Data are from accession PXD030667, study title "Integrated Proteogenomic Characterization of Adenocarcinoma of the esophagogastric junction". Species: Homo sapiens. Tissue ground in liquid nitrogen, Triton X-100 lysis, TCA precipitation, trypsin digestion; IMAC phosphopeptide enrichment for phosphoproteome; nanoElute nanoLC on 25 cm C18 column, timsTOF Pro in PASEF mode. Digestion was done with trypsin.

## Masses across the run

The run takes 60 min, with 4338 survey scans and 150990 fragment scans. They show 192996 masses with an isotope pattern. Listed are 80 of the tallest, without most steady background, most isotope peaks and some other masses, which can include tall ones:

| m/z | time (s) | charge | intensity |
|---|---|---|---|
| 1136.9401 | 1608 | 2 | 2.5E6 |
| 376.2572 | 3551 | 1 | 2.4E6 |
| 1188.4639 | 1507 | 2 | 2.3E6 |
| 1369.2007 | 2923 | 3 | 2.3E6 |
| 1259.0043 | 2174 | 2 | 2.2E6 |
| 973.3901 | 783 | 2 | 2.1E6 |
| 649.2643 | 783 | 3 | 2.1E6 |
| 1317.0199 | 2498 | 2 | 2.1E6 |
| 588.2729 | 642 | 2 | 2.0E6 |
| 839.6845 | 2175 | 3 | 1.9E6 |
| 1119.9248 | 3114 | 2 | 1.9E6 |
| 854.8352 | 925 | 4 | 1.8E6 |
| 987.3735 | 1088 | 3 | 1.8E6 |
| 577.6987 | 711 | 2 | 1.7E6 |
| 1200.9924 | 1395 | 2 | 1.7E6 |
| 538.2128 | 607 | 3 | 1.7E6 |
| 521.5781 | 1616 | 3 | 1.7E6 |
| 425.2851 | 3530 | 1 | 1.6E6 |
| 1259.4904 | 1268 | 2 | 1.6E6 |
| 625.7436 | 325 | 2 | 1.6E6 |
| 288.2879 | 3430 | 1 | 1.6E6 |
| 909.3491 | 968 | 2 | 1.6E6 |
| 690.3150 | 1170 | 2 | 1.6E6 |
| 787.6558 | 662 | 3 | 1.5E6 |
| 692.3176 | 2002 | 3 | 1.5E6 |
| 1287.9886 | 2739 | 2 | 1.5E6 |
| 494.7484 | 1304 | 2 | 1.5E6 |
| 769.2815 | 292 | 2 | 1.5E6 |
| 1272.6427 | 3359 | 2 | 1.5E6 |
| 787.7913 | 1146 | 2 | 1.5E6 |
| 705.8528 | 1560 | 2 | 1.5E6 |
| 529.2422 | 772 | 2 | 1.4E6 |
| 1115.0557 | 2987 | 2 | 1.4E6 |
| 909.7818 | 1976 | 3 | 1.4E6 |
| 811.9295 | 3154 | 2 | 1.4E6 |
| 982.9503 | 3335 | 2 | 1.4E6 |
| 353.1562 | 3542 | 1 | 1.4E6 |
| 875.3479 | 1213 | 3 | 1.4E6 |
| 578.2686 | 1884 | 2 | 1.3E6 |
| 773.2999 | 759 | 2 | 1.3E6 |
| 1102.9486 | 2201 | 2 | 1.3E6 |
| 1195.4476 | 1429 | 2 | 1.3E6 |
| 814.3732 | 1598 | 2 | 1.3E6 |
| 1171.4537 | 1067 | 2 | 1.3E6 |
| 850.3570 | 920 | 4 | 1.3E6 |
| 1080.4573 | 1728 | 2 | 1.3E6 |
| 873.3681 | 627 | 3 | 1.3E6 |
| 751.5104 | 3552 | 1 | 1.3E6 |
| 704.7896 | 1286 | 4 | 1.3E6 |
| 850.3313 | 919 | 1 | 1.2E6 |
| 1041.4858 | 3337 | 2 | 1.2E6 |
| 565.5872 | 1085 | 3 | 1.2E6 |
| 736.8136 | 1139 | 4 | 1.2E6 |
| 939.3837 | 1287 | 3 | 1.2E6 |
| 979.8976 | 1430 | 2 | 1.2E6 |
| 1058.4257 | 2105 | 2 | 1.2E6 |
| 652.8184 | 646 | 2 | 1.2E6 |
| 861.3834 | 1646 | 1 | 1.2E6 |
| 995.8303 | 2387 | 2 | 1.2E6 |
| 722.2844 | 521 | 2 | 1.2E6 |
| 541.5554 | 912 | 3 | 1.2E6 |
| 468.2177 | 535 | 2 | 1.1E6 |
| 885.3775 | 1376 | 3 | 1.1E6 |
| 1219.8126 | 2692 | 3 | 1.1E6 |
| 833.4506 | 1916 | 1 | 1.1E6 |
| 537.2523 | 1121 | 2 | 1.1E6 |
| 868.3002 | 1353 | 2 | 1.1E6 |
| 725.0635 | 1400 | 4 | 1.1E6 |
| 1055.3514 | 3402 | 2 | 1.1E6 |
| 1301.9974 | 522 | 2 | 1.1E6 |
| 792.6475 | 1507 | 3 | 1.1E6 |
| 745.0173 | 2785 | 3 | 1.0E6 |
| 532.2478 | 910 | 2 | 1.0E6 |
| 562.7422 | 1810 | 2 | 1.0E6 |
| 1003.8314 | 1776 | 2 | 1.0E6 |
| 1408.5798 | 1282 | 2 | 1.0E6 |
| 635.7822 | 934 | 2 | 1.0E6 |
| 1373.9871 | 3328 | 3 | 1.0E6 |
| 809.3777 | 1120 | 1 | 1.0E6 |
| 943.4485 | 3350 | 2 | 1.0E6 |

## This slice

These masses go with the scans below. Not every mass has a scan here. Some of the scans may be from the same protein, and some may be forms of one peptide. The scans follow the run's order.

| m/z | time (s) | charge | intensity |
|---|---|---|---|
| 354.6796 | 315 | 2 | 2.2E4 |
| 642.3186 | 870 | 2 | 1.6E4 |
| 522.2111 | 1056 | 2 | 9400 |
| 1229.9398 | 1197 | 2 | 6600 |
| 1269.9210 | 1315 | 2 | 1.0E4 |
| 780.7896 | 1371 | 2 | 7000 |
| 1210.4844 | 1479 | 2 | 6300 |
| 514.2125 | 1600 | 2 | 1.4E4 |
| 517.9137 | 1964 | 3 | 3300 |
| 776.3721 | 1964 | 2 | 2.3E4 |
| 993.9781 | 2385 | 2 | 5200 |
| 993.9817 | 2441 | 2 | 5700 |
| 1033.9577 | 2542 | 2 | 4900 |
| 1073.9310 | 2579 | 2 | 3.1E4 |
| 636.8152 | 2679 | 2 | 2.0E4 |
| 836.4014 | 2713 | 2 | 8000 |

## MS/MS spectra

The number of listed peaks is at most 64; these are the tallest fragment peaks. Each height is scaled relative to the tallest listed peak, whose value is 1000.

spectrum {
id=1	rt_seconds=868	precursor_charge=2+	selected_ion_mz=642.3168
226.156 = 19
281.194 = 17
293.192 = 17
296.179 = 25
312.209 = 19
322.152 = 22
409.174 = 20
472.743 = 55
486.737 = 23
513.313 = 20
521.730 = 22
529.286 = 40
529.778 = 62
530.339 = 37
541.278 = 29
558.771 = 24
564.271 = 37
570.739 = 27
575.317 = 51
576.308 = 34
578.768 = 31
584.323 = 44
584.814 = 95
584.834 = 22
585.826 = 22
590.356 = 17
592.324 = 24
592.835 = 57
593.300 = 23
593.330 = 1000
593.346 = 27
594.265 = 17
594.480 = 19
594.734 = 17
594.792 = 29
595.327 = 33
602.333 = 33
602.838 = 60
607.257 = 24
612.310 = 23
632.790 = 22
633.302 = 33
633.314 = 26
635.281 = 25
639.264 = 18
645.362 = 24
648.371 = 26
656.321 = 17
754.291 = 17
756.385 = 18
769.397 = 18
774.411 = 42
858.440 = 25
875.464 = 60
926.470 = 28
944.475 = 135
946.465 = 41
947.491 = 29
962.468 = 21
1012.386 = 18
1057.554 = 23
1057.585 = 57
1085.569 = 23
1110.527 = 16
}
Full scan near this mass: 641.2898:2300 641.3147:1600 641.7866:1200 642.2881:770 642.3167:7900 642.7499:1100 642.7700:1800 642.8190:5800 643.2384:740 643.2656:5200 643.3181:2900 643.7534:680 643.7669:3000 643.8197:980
First choice: KIS[Phospho]TEDINKR, 0.95
Peak labels:
  472.743 y8-H3PO4^2
  513.313 y4-NH3
  521.730 y8^2
  529.286 y9-H3PO4^2
  530.339 y4
  593.330 prec-H3PO4^2
  633.314 prec-H2O^2
  639.264 b5
  645.362 y5
  656.321 b6-H3PO4
  754.291 b6
  756.385 y6-H2O
  769.397 b7-H3PO4
  774.411 y6
  858.440 y7-NH3
  875.464 y7
  944.475 y8-H3PO4
  1057.554 y9-H3PO4

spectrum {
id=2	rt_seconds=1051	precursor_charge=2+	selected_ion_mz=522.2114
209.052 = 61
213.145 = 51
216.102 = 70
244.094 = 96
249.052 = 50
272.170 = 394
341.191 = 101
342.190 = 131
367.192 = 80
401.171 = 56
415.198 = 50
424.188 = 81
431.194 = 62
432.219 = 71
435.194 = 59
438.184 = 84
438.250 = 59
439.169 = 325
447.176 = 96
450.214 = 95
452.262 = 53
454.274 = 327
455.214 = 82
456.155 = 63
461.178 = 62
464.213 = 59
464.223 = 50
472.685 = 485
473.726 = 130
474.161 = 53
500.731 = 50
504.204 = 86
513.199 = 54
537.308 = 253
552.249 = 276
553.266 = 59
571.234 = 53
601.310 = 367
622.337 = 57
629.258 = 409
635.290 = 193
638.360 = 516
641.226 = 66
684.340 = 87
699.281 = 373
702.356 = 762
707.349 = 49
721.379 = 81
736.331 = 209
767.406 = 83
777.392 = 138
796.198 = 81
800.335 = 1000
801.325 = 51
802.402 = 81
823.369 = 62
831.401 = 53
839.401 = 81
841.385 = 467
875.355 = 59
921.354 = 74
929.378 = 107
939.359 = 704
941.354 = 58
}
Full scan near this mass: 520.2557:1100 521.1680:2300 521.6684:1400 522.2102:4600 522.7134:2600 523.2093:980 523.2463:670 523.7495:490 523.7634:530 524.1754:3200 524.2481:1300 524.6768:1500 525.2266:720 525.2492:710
First choice: NETM[Oxidation]LS[Phospho]PR, 0.99
Peak labels:
  216.102 a2
  244.094 b2
  272.170 y2
  341.191 y3-H3PO4
  439.169 y3
  454.274 y4-H3PO4
  474.161 b4-H2O
  552.249 y4
  601.310 y5-H3PO4
  635.290 y5-CH4SO
  699.281 y5
  702.356 y6-H3PO4
  800.335 y6
  831.401 y7-H3PO4
  929.378 y7

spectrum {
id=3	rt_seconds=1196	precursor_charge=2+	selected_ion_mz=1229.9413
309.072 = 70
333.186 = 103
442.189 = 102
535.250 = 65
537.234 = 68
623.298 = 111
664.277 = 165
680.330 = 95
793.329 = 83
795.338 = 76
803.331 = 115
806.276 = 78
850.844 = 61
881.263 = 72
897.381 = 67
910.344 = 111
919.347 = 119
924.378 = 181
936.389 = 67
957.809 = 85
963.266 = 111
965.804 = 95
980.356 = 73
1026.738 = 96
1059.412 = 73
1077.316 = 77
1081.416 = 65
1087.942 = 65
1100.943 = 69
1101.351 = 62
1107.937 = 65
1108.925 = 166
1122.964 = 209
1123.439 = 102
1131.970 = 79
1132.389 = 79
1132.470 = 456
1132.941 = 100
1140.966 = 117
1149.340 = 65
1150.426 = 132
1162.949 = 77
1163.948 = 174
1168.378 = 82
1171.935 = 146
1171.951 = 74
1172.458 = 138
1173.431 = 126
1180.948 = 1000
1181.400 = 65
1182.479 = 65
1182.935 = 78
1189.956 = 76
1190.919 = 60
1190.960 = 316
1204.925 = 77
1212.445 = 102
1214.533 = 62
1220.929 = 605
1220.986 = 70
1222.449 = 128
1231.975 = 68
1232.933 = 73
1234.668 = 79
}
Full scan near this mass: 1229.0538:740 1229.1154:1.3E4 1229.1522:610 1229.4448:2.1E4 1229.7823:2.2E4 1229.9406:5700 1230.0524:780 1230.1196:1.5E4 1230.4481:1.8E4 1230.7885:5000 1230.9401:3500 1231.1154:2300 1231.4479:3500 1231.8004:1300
First choice: EDLTSDEEQRS[Phospho]S[Phospho]EEEDSASR, 0.35; or EDLTS[Phospho]DEEQRSS[Phospho]EEEDSASR, 0.15; or EDLTS[Phospho]DEEQRS[Phospho]SEEEDSASR, 0.15; or EDLT[Phospho]SDEEQRSS[Phospho]EEEDSASR, 0.05
Too few site-determining ions to place the modification firmly.
Peak labels, assuming the first:
  333.186 y3
  793.329 y7
  919.347 b8
  1180.948 prec-H3PO4^2
  1220.929 prec-H2O^2

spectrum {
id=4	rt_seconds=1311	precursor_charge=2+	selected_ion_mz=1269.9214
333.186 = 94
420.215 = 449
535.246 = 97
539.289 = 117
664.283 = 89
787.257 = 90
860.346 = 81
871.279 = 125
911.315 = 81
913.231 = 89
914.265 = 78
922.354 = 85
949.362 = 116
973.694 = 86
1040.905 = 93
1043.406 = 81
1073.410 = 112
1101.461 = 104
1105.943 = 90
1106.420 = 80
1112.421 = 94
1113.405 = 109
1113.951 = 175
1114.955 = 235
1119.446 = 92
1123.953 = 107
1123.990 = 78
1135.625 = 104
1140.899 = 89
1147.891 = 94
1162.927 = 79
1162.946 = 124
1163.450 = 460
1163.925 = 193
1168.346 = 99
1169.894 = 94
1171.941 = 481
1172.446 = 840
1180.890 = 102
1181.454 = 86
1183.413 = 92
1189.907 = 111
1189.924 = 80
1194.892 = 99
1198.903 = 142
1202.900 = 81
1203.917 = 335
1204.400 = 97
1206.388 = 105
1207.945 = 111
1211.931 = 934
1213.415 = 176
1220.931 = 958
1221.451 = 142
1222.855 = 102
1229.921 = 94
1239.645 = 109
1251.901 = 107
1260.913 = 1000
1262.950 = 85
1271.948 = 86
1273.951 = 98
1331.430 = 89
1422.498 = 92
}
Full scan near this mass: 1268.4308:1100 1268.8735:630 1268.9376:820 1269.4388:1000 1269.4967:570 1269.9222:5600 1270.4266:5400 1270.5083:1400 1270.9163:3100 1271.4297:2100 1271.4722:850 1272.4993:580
First choice: EDLTS[Phospho]DEEQRS[Phospho]S[Phospho]EEEDSASR, 0.25; or EDLT[Phospho]S[Phospho]DEEQRSS[Phospho]EEEDSASR, 0.20; or EDLT[Phospho]S[Phospho]DEEQRS[Phospho]SEEEDSASR, 0.15; or EDLT[Phospho]SDEEQRS[Phospho]S[Phospho]EEEDSASR, 0.10
Too few site-determining ions to place the modification firmly.
Peak labels, assuming the first:
  333.186 y3
  420.215 y4
  535.246 y5
  664.283 y6
  922.354 y8
  1147.891 y18^2
  1220.931 prec-H3PO4^2
  1260.913 prec-H2O^2

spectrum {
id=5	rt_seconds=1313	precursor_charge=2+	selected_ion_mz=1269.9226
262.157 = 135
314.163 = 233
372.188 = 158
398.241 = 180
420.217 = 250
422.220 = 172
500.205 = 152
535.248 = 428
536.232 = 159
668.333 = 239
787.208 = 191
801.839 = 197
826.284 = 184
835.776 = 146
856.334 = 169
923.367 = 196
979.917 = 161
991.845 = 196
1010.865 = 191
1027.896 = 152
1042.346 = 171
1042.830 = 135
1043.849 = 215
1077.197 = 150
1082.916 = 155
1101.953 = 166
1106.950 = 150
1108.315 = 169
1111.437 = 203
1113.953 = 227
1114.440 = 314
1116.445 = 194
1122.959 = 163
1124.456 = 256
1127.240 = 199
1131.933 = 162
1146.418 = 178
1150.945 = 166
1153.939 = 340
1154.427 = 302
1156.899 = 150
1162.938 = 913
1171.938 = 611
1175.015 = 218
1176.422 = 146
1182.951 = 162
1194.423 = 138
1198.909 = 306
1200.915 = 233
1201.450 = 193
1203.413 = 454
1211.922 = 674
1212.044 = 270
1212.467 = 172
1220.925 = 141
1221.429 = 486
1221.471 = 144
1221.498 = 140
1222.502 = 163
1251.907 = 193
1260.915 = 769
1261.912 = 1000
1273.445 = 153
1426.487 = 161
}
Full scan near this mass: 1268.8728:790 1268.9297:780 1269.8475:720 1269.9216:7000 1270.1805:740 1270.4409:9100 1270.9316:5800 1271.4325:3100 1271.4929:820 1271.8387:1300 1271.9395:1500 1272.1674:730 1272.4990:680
First choice: EDLTS[Phospho]DEEQRS[Phospho]S[Phospho]EEEDSASR, 0.15; or EDLT[Phospho]S[Phospho]DEEQRSS[Phospho]EEEDSASR, 0.15; or EDLT[Phospho]S[Phospho]DEEQRS[Phospho]SEEEDSASR, 0.15; or EDLT[Phospho]SDEEQRS[Phospho]S[Phospho]EEEDSASR, 0.05
Too few site-determining ions to place the modification firmly.
Peak labels, assuming the first:
  420.217 y4
  535.248 y5
  826.284 y13-H2O^2
  991.845 y16-H3PO4^2
  1042.346 y17-H3PO4^2
  1220.925 prec-H3PO4^2
  1260.915 prec-H2O^2

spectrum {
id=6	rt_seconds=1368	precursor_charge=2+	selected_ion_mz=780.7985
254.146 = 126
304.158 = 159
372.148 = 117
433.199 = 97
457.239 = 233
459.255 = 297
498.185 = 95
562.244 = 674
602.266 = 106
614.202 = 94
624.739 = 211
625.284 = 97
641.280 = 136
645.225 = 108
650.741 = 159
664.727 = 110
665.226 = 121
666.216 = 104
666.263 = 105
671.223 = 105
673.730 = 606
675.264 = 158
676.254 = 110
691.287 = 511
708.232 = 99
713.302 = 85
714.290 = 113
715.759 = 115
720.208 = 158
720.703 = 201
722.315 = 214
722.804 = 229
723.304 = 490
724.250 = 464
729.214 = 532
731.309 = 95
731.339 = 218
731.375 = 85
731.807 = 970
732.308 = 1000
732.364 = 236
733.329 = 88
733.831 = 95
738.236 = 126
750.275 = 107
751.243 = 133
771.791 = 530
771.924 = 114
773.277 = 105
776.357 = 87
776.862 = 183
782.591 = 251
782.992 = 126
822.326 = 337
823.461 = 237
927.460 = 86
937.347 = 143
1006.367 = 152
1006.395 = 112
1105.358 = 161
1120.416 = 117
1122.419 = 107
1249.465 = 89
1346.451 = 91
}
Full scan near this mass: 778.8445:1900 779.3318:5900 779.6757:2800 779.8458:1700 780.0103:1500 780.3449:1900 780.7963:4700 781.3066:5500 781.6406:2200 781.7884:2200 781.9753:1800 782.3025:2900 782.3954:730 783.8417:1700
First choice: LTGANS[Phospho]DMEEEER, 0.99
Peak labels:
  254.146 b3-H2O
  304.158 y2
  433.199 y3
  457.239 b5
  562.244 y4
  624.739 y11-H3PO4^2
  641.280 b7-H3PO4
  664.727 y11-H2O^2
  665.226 y11-H2O^2 iso1
  673.730 y11^2
  675.264 y12-H3PO4^2
  691.287 y5
  724.250 y12^2
  731.807 prec-H3PO4^2
  732.308 prec-H3PO4^2 iso1
  771.791 prec-H2O^2
  822.326 y6
  937.347 y7
  1006.367 y8-H3PO4
  1120.416 y9-H3PO4
  1346.451 y11

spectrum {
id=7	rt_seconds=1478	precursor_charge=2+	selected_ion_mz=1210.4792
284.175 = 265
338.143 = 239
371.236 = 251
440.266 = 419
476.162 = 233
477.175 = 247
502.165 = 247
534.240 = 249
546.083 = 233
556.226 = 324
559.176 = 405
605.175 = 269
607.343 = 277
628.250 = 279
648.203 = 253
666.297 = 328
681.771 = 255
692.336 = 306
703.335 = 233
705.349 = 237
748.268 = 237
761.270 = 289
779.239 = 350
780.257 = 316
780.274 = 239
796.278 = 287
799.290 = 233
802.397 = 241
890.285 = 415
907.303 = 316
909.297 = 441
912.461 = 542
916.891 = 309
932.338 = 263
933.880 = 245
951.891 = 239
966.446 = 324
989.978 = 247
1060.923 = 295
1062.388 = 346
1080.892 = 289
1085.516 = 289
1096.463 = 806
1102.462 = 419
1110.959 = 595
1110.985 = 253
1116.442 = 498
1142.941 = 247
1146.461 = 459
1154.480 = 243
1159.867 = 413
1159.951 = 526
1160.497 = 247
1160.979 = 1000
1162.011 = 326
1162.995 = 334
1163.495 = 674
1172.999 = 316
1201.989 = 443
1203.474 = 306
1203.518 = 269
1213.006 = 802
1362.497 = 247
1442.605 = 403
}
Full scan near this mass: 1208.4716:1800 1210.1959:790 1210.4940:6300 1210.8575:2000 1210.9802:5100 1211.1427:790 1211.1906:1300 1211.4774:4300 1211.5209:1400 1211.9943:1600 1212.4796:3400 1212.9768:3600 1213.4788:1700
First choice: MGSDGESDQASATSSDEVQS[Phospho]PVR, 0.90
Peak labels:
  371.236 y3
  440.266 y4-H3PO4
  559.176 b6-H2O
  666.297 y5
  779.239 b8
  890.285 b9-NH3
  907.303 b9
  1085.516 y10-H3PO4
  1096.463 y9
  1116.442 y21^2
  1442.605 y13

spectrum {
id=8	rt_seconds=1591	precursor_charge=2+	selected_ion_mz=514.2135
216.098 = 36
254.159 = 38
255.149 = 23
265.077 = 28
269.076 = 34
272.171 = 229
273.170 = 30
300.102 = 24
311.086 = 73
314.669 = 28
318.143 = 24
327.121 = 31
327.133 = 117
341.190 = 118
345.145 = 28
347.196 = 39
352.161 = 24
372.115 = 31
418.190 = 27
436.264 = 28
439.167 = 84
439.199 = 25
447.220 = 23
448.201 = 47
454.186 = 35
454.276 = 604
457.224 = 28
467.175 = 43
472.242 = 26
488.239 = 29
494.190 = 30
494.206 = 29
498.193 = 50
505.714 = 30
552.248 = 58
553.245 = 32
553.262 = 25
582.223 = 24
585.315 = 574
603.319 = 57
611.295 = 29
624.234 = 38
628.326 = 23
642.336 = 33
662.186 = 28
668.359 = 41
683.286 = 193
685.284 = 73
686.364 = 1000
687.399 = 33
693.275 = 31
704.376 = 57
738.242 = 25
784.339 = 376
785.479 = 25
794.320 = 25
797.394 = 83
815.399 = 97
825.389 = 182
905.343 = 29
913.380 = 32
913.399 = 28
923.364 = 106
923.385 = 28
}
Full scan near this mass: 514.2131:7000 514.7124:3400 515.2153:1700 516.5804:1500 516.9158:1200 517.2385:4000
Relative to scan 2, this peptide measures about 16.00 Da lighter. Recurring here: scan 2's y2, y3 and y4. Moved by the same mass: that scan's y5 to 683.286, y6 to 784.339, y7 to 913.380.
First choice: NETMLS[Phospho]PR, 0.99
Peak labels:
  216.098 a2
  254.159 y2-H2O
  255.149 y2-NH3
  272.171 y2
  327.133 b3-H2O
  341.190 y3-H3PO4
  345.145 b3
  439.167 y3
  454.276 y4-H3PO4
  552.248 y4
  585.315 y5-H3PO4
  683.286 y5
  686.364 y6-H3PO4
  738.242 b6-H2O
  784.339 y6
  815.399 y7-H3PO4
  913.380 y7

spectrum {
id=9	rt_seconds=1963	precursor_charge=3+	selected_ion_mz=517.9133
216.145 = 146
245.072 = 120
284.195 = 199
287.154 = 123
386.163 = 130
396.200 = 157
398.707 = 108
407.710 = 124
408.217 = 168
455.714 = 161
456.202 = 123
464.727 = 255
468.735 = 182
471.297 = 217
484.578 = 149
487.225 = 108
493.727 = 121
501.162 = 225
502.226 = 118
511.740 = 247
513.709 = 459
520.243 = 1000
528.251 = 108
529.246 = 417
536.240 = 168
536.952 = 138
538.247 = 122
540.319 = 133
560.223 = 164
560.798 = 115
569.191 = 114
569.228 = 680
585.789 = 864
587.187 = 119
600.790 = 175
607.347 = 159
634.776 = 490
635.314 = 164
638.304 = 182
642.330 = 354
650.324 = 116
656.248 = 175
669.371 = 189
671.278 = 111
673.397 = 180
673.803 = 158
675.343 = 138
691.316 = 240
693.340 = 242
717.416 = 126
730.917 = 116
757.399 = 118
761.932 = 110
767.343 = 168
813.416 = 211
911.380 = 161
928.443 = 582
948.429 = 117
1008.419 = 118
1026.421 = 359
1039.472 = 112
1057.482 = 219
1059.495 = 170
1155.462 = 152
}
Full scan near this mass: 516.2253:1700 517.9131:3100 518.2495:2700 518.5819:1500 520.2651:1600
First choice: GILLEDGSES[Phospho]PAKR, 0.99
Peak labels:
  284.195 b3
  456.202 y8^2
  464.727 y9-H3PO4^2
  471.297 y4
  513.709 y9^2
  529.246 y10-H3PO4^2
  540.319 y5-H3PO4
  569.228 y10-H2O^2
  585.789 y11-H3PO4^2
  634.776 y11^2
  638.304 y5
  642.330 y12-H3PO4^2
  669.371 y6-H3PO4
  691.316 y12^2
  767.343 y6
  813.416 y8-H3PO4
  928.443 y9-H3PO4
  1008.419 y9-H2O
  1026.421 y9
  1057.482 y10-H3PO4
  1155.462 y10

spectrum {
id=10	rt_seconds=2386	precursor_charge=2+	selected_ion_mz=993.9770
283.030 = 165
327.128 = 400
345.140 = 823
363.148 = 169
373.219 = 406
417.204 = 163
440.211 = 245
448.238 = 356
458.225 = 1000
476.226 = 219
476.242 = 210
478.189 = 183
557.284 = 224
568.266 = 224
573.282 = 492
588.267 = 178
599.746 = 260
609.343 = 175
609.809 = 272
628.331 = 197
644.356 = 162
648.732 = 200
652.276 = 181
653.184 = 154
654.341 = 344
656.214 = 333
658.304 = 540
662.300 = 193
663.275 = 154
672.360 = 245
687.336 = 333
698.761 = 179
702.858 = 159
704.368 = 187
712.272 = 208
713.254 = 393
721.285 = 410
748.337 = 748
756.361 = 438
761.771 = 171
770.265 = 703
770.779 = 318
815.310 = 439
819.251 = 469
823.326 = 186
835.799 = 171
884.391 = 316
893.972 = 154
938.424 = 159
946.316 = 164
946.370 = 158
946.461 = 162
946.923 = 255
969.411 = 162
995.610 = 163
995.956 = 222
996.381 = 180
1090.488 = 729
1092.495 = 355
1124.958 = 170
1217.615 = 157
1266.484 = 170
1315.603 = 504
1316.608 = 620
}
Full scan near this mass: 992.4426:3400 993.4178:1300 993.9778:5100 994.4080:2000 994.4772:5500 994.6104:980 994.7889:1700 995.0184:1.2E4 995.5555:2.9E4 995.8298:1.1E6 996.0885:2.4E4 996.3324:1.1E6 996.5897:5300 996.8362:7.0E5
First choice: SSSTLPVPQPSSAPPT[Phospho]PTR, 0.85
Peak labels:
  345.140 b4-H2O
  363.148 b4
  373.219 y3
  440.211 int(PSSAP)
  448.238 y9-H3PO4^2
  458.225 b5-H2O
  476.242 b5
  573.282 b6
  644.356 a7
  654.341 b7-H2O
  658.304 y12^2
  672.360 b7
  748.337 y6
  756.361 y14^2
  1090.488 y10
  1217.615 y12-H3PO4
  1315.603 y12
  1316.608 y12 iso1

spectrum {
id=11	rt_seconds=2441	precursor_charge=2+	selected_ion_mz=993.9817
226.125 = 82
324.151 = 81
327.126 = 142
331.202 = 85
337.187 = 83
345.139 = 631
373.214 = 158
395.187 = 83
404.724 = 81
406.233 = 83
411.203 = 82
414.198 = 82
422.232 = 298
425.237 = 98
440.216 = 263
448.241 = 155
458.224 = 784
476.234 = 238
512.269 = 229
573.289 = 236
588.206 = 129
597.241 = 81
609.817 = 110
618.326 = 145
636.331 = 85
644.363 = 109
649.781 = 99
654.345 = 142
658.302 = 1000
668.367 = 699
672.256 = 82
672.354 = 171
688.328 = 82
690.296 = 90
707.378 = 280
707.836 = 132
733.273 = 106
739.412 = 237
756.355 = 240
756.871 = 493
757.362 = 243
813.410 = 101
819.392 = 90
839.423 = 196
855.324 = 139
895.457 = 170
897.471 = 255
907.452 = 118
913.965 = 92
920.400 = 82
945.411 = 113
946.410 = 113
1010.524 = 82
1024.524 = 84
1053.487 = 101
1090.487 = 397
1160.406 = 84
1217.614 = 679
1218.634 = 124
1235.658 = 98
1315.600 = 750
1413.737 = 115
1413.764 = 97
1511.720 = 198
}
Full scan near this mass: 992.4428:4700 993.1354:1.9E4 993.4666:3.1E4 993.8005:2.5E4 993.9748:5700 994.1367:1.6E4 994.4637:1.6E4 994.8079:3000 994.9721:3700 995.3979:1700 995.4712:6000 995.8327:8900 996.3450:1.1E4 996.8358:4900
Same precursor as scan 10. A modification may sit on another residue here, which would move the fragments between the two sites. Shared peaks include that scan's b5, b6, b7, y3, y10, y12, y12^2 and y14^2.
First choice: SSSTLPVPQPSS[Phospho]APPTPTR, 0.55; or SSSTLPVPQPS[Phospho]SAPPTPTR, 0.35
Too few site-determining ions to place the modification firmly.
Peak labels, assuming the first:
  345.139 b4-H2O
  373.214 y3
  448.241 a5
  458.224 b5-H2O
  476.234 b5
  573.289 b6
  644.363 a7
  649.781 y12-NH3^2
  654.345 b7-H2O
  658.302 y12^2
  668.367 y6
  672.354 b7
  707.378 y14-H3PO4^2
  707.836 y13^2
  739.412 y7
  756.355 y14^2
  895.457 y9-H3PO4
  897.471 b9
  1090.487 y10
  1217.614 y12-H3PO4
  1315.600 y12
  1413.737 y14-H3PO4
  1511.720 y14

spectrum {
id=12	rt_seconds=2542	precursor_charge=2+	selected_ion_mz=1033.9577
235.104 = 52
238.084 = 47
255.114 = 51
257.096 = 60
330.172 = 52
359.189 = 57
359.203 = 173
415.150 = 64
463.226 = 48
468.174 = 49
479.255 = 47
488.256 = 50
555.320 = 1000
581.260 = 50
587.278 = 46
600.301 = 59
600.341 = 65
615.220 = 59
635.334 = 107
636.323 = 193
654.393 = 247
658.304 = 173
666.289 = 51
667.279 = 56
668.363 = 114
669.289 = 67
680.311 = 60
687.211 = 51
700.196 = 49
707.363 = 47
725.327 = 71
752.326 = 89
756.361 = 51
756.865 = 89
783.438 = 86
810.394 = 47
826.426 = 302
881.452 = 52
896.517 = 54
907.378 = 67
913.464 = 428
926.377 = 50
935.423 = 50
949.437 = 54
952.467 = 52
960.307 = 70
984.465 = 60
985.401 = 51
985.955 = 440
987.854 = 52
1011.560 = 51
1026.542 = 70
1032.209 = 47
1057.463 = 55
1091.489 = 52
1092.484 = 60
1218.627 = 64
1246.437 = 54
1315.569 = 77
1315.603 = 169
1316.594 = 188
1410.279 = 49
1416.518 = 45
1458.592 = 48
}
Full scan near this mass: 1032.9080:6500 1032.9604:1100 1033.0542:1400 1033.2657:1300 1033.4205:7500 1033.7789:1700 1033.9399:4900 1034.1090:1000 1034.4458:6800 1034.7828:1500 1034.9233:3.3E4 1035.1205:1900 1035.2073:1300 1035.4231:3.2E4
First choice: S[Phospho]SSTLPVPQPS[Phospho]SAPPTPTR, 0.35; or SSST[Phospho]LPVPQPS[Phospho]SAPPTPTR, 0.10
Too few site-determining ions to place the modification firmly.
Peak labels, assuming the first:
  658.304 y12^2
  668.363 y6
  752.326 b7
  756.361 y14^2
  756.865 y14^2 iso1
  826.426 y8
  1057.463 b10-NH3
  1315.603 y12

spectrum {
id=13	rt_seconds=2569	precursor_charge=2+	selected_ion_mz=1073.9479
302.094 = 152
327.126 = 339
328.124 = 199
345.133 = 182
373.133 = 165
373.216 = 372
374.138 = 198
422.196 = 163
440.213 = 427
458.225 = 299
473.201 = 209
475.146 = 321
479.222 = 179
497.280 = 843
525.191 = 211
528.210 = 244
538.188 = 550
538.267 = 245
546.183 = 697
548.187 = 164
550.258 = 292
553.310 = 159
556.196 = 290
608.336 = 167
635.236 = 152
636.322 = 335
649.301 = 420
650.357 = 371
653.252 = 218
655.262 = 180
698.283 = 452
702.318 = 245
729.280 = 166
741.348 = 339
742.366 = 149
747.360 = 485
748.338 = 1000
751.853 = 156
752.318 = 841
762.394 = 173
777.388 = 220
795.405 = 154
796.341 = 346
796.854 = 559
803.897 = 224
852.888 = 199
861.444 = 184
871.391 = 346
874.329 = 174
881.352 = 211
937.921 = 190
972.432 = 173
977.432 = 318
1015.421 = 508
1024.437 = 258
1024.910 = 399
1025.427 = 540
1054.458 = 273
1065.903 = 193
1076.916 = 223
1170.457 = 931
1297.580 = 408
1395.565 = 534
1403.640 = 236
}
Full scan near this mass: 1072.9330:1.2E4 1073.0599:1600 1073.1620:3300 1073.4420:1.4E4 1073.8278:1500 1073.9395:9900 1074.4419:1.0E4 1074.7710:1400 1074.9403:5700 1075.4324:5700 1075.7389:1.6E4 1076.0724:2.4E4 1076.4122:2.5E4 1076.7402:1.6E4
First choice: SSS[Phospho]TLPVPQPSS[Phospho]APPT[Phospho]PTR, 0.25; or SSS[Phospho]TLPVPQPS[Phospho]SAPPT[Phospho]PTR, 0.20; or SS[Phospho]STLPVPQPSS[Phospho]APPT[Phospho]PTR, 0.15; or SSST[Phospho]LPVPQPSS[Phospho]APPT[Phospho]PTR, 0.10
Too few site-determining ions to place the modification firmly.
Peak labels, assuming the first:
  373.216 y3
  458.225 b5-H3PO4
  538.188 b5-H2O
  553.310 y5-H3PO4
  556.196 b5
  635.236 b6-H2O
  649.301 y12-H3PO4^2
  650.357 y6-H3PO4
  653.252 b6
  698.283 y12^2
  747.360 y14-H3PO4^2
  748.338 y6
  752.318 b7
  796.341 y14^2
  803.897 y15-H3PO4^2
  852.888 y15^2
  937.921 y17-H3PO4^2
  977.432 b9
  1170.457 y10
  1297.580 y12-H3PO4
  1395.565 y12

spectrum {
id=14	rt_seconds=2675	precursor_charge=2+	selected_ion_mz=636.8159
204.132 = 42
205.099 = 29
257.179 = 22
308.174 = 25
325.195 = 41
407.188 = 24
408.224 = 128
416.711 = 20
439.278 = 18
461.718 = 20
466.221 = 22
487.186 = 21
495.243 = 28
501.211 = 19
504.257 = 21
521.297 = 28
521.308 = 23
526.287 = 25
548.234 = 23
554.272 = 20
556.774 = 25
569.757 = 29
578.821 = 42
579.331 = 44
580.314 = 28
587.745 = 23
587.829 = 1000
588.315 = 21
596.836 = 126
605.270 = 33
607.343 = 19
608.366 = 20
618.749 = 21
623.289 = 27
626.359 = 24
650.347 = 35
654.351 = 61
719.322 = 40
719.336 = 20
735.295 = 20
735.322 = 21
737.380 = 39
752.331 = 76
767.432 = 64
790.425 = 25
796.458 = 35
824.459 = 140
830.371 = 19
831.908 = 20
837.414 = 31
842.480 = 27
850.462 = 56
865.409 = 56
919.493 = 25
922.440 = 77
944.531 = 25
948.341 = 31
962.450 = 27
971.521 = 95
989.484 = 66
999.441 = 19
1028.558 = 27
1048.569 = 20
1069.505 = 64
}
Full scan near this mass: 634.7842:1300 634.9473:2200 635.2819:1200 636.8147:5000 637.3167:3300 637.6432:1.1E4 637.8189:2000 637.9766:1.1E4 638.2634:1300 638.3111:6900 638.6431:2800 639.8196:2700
First choice: RVS[Phospho]LSEIGFGK, 0.99
Peak labels:
  204.132 y2
  325.195 b3-H3PO4
  408.224 y4
  461.718 b8^2
  521.308 y5
  587.829 prec-H3PO4^2
  605.270 b5-H2O
  623.289 b5
  650.347 y6
  654.351 b6-H3PO4
  735.295 b6-NH3
  737.380 y7
  752.331 b6
  767.432 b7-H3PO4
  824.459 b8-H3PO4
  837.414 a7
  850.462 y8
  865.409 b7
  919.493 y9-H3PO4
  922.440 b8
  971.521 b9-H3PO4
  999.441 y9-H2O
  1028.558 b10-H3PO4
  1069.505 b9

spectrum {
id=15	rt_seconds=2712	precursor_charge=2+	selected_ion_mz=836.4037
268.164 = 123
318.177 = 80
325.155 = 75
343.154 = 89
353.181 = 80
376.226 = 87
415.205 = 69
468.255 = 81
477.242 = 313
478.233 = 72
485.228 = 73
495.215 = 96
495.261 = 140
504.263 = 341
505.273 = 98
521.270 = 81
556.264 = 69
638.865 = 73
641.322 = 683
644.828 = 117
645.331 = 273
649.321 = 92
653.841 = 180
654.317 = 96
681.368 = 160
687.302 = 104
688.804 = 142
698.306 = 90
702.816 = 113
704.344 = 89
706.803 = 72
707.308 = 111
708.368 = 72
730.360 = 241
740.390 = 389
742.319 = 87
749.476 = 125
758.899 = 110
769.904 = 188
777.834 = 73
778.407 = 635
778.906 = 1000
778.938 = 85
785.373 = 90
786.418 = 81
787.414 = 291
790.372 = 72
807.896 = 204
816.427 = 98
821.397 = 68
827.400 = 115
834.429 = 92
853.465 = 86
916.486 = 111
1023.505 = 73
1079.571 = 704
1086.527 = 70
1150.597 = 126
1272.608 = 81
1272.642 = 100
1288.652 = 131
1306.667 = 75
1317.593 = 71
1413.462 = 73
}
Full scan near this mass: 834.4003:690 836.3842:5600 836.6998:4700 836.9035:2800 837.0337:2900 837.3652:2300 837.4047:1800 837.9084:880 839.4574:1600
First choice: GPLSS[Phospho]APEIVHEDLK, 0.80; or GPLS[Phospho]SAPEIVHEDLK, 0.20
Too few site-determining ions to place the modification firmly.
Peak labels, assuming the first:
  268.164 b3
  495.215 int(HEDL)
  495.261 b6-H3PO4
  504.263 y4
  641.322 y5
  653.841 y12-H3PO4^2
  702.816 y12^2
  706.803 b13^2
  707.308 b13^2 iso1
  740.390 y6
  758.899 y14-H3PO4^2
  787.414 prec-H3PO4^2
  807.896 y14^2
  827.400 prec-H2O^2
  834.429 b9-H3PO4
  853.465 y7
  1079.571 y9
  1150.597 y10
  1306.667 y12-H3PO4
  1317.593 y11

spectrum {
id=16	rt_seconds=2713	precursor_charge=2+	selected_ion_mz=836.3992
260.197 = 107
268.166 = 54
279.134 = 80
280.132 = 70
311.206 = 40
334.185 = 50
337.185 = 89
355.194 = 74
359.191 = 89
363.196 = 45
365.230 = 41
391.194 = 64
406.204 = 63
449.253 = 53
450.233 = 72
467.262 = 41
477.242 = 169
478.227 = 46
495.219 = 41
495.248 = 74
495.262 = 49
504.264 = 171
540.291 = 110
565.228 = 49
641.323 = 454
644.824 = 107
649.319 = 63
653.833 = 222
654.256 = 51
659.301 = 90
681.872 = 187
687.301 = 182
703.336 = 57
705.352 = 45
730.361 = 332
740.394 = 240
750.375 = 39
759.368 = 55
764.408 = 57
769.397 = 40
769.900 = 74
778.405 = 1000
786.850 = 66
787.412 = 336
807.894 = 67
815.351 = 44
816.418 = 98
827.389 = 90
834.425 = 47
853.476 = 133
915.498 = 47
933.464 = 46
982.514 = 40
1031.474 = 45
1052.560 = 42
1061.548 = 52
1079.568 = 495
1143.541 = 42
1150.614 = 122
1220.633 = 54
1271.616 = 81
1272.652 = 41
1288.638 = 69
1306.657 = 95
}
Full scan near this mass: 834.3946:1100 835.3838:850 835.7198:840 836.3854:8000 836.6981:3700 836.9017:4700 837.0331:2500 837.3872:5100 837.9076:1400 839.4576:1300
First choice: GPLSS[Phospho]APEIVHEDLK, 0.85; or GPLS[Phospho]SAPEIVHEDLK, 0.10
Too few site-determining ions to place the modification firmly.
Peak labels, assuming the first:
  260.197 y2
  268.166 b3
  337.185 b4-H2O
  355.194 b4
  495.219 int(HEDL)
  495.262 b6-H3PO4
  504.264 y4
  540.291 y9^2
  641.323 y5
  653.833 y12-H3PO4^2
  659.301 y11^2
  705.352 int(PEIVHE)
  740.394 y6
  750.375 y13-H2O^2
  759.368 y13^2
  787.412 prec-H3PO4^2
  807.894 y14^2
  827.389 prec-H2O^2
  834.425 b9-H3PO4
  853.476 y7
  982.514 y8
  1031.474 b10
  1061.548 y9-H2O
  1079.568 y9
  1150.614 y10
  1306.657 y12-H3PO4

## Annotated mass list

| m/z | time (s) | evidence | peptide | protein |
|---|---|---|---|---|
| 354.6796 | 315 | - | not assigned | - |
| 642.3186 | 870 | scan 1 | KIS[Phospho]TEDINKR | CDK16 |
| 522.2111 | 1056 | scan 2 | NETM[Oxidation]LS[Phospho]PR | RBL2 |
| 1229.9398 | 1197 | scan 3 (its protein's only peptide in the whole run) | EDLTSDEEQRS[Phospho]S[Phospho]EEEDSASR (only a guess) | FGD5, if the peptide is right (rests on one peptide) |
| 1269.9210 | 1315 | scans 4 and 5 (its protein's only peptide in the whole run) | EDLTS[Phospho]DEEQRS[Phospho]S[Phospho]EEEDSASR (only a guess) | FGD5, if the peptide is right (rests on one peptide) |
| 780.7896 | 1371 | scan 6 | LTGANS[Phospho]DMEEEER | RBL2 |
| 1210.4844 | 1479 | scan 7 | MGSDGESDQASATSSDEVQS[Phospho]PVR | CDK16 |
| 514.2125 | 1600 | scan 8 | NETMLS[Phospho]PR | RBL2 |
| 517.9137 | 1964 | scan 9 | GILLEDGSES[Phospho]PAKR | RBL2 |
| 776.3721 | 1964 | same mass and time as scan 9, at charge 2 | GILLEDGSES[Phospho]PAKR | RBL2 |
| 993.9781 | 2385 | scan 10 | SSSTLPVPQPSSAPPT[Phospho]PTR | RBL2 |
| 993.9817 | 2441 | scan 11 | SSSTLPVPQPSS[Phospho]APPTPTR (site uncertain) | RBL2 |
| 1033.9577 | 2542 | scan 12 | S[Phospho]SSTLPVPQPS[Phospho]SAPPTPTR (only a guess) | RBL2, if the peptide is right |
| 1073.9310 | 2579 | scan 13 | SSS[Phospho]TLPVPQPSS[Phospho]APPT[Phospho]PTR (only a guess) | RBL2, if the peptide is right |
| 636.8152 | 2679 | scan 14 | RVS[Phospho]LSEIGFGK | CDK16 |
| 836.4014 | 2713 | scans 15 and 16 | GPLSS[Phospho]APEIVHEDLK (site uncertain) | CDK16 |

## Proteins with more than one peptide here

- Scans 1, 7, 14, 15 and 16: 4 peptides of Cyclin-dependent kinase 16 (CDK16, Q00536). These scans cover residues 61-98, 108-117 and 151-161 of its 496 residues.
- Scans 2, 6, 8, 9, 10 and 11: 4 peptides of Retinoblastoma-like protein 2 (RBL2, Q08999). These scans cover residues 971-1002, 1063-1070 and 1103-1116 of its 1139 residues. Scans 12 and 13 may belong here too.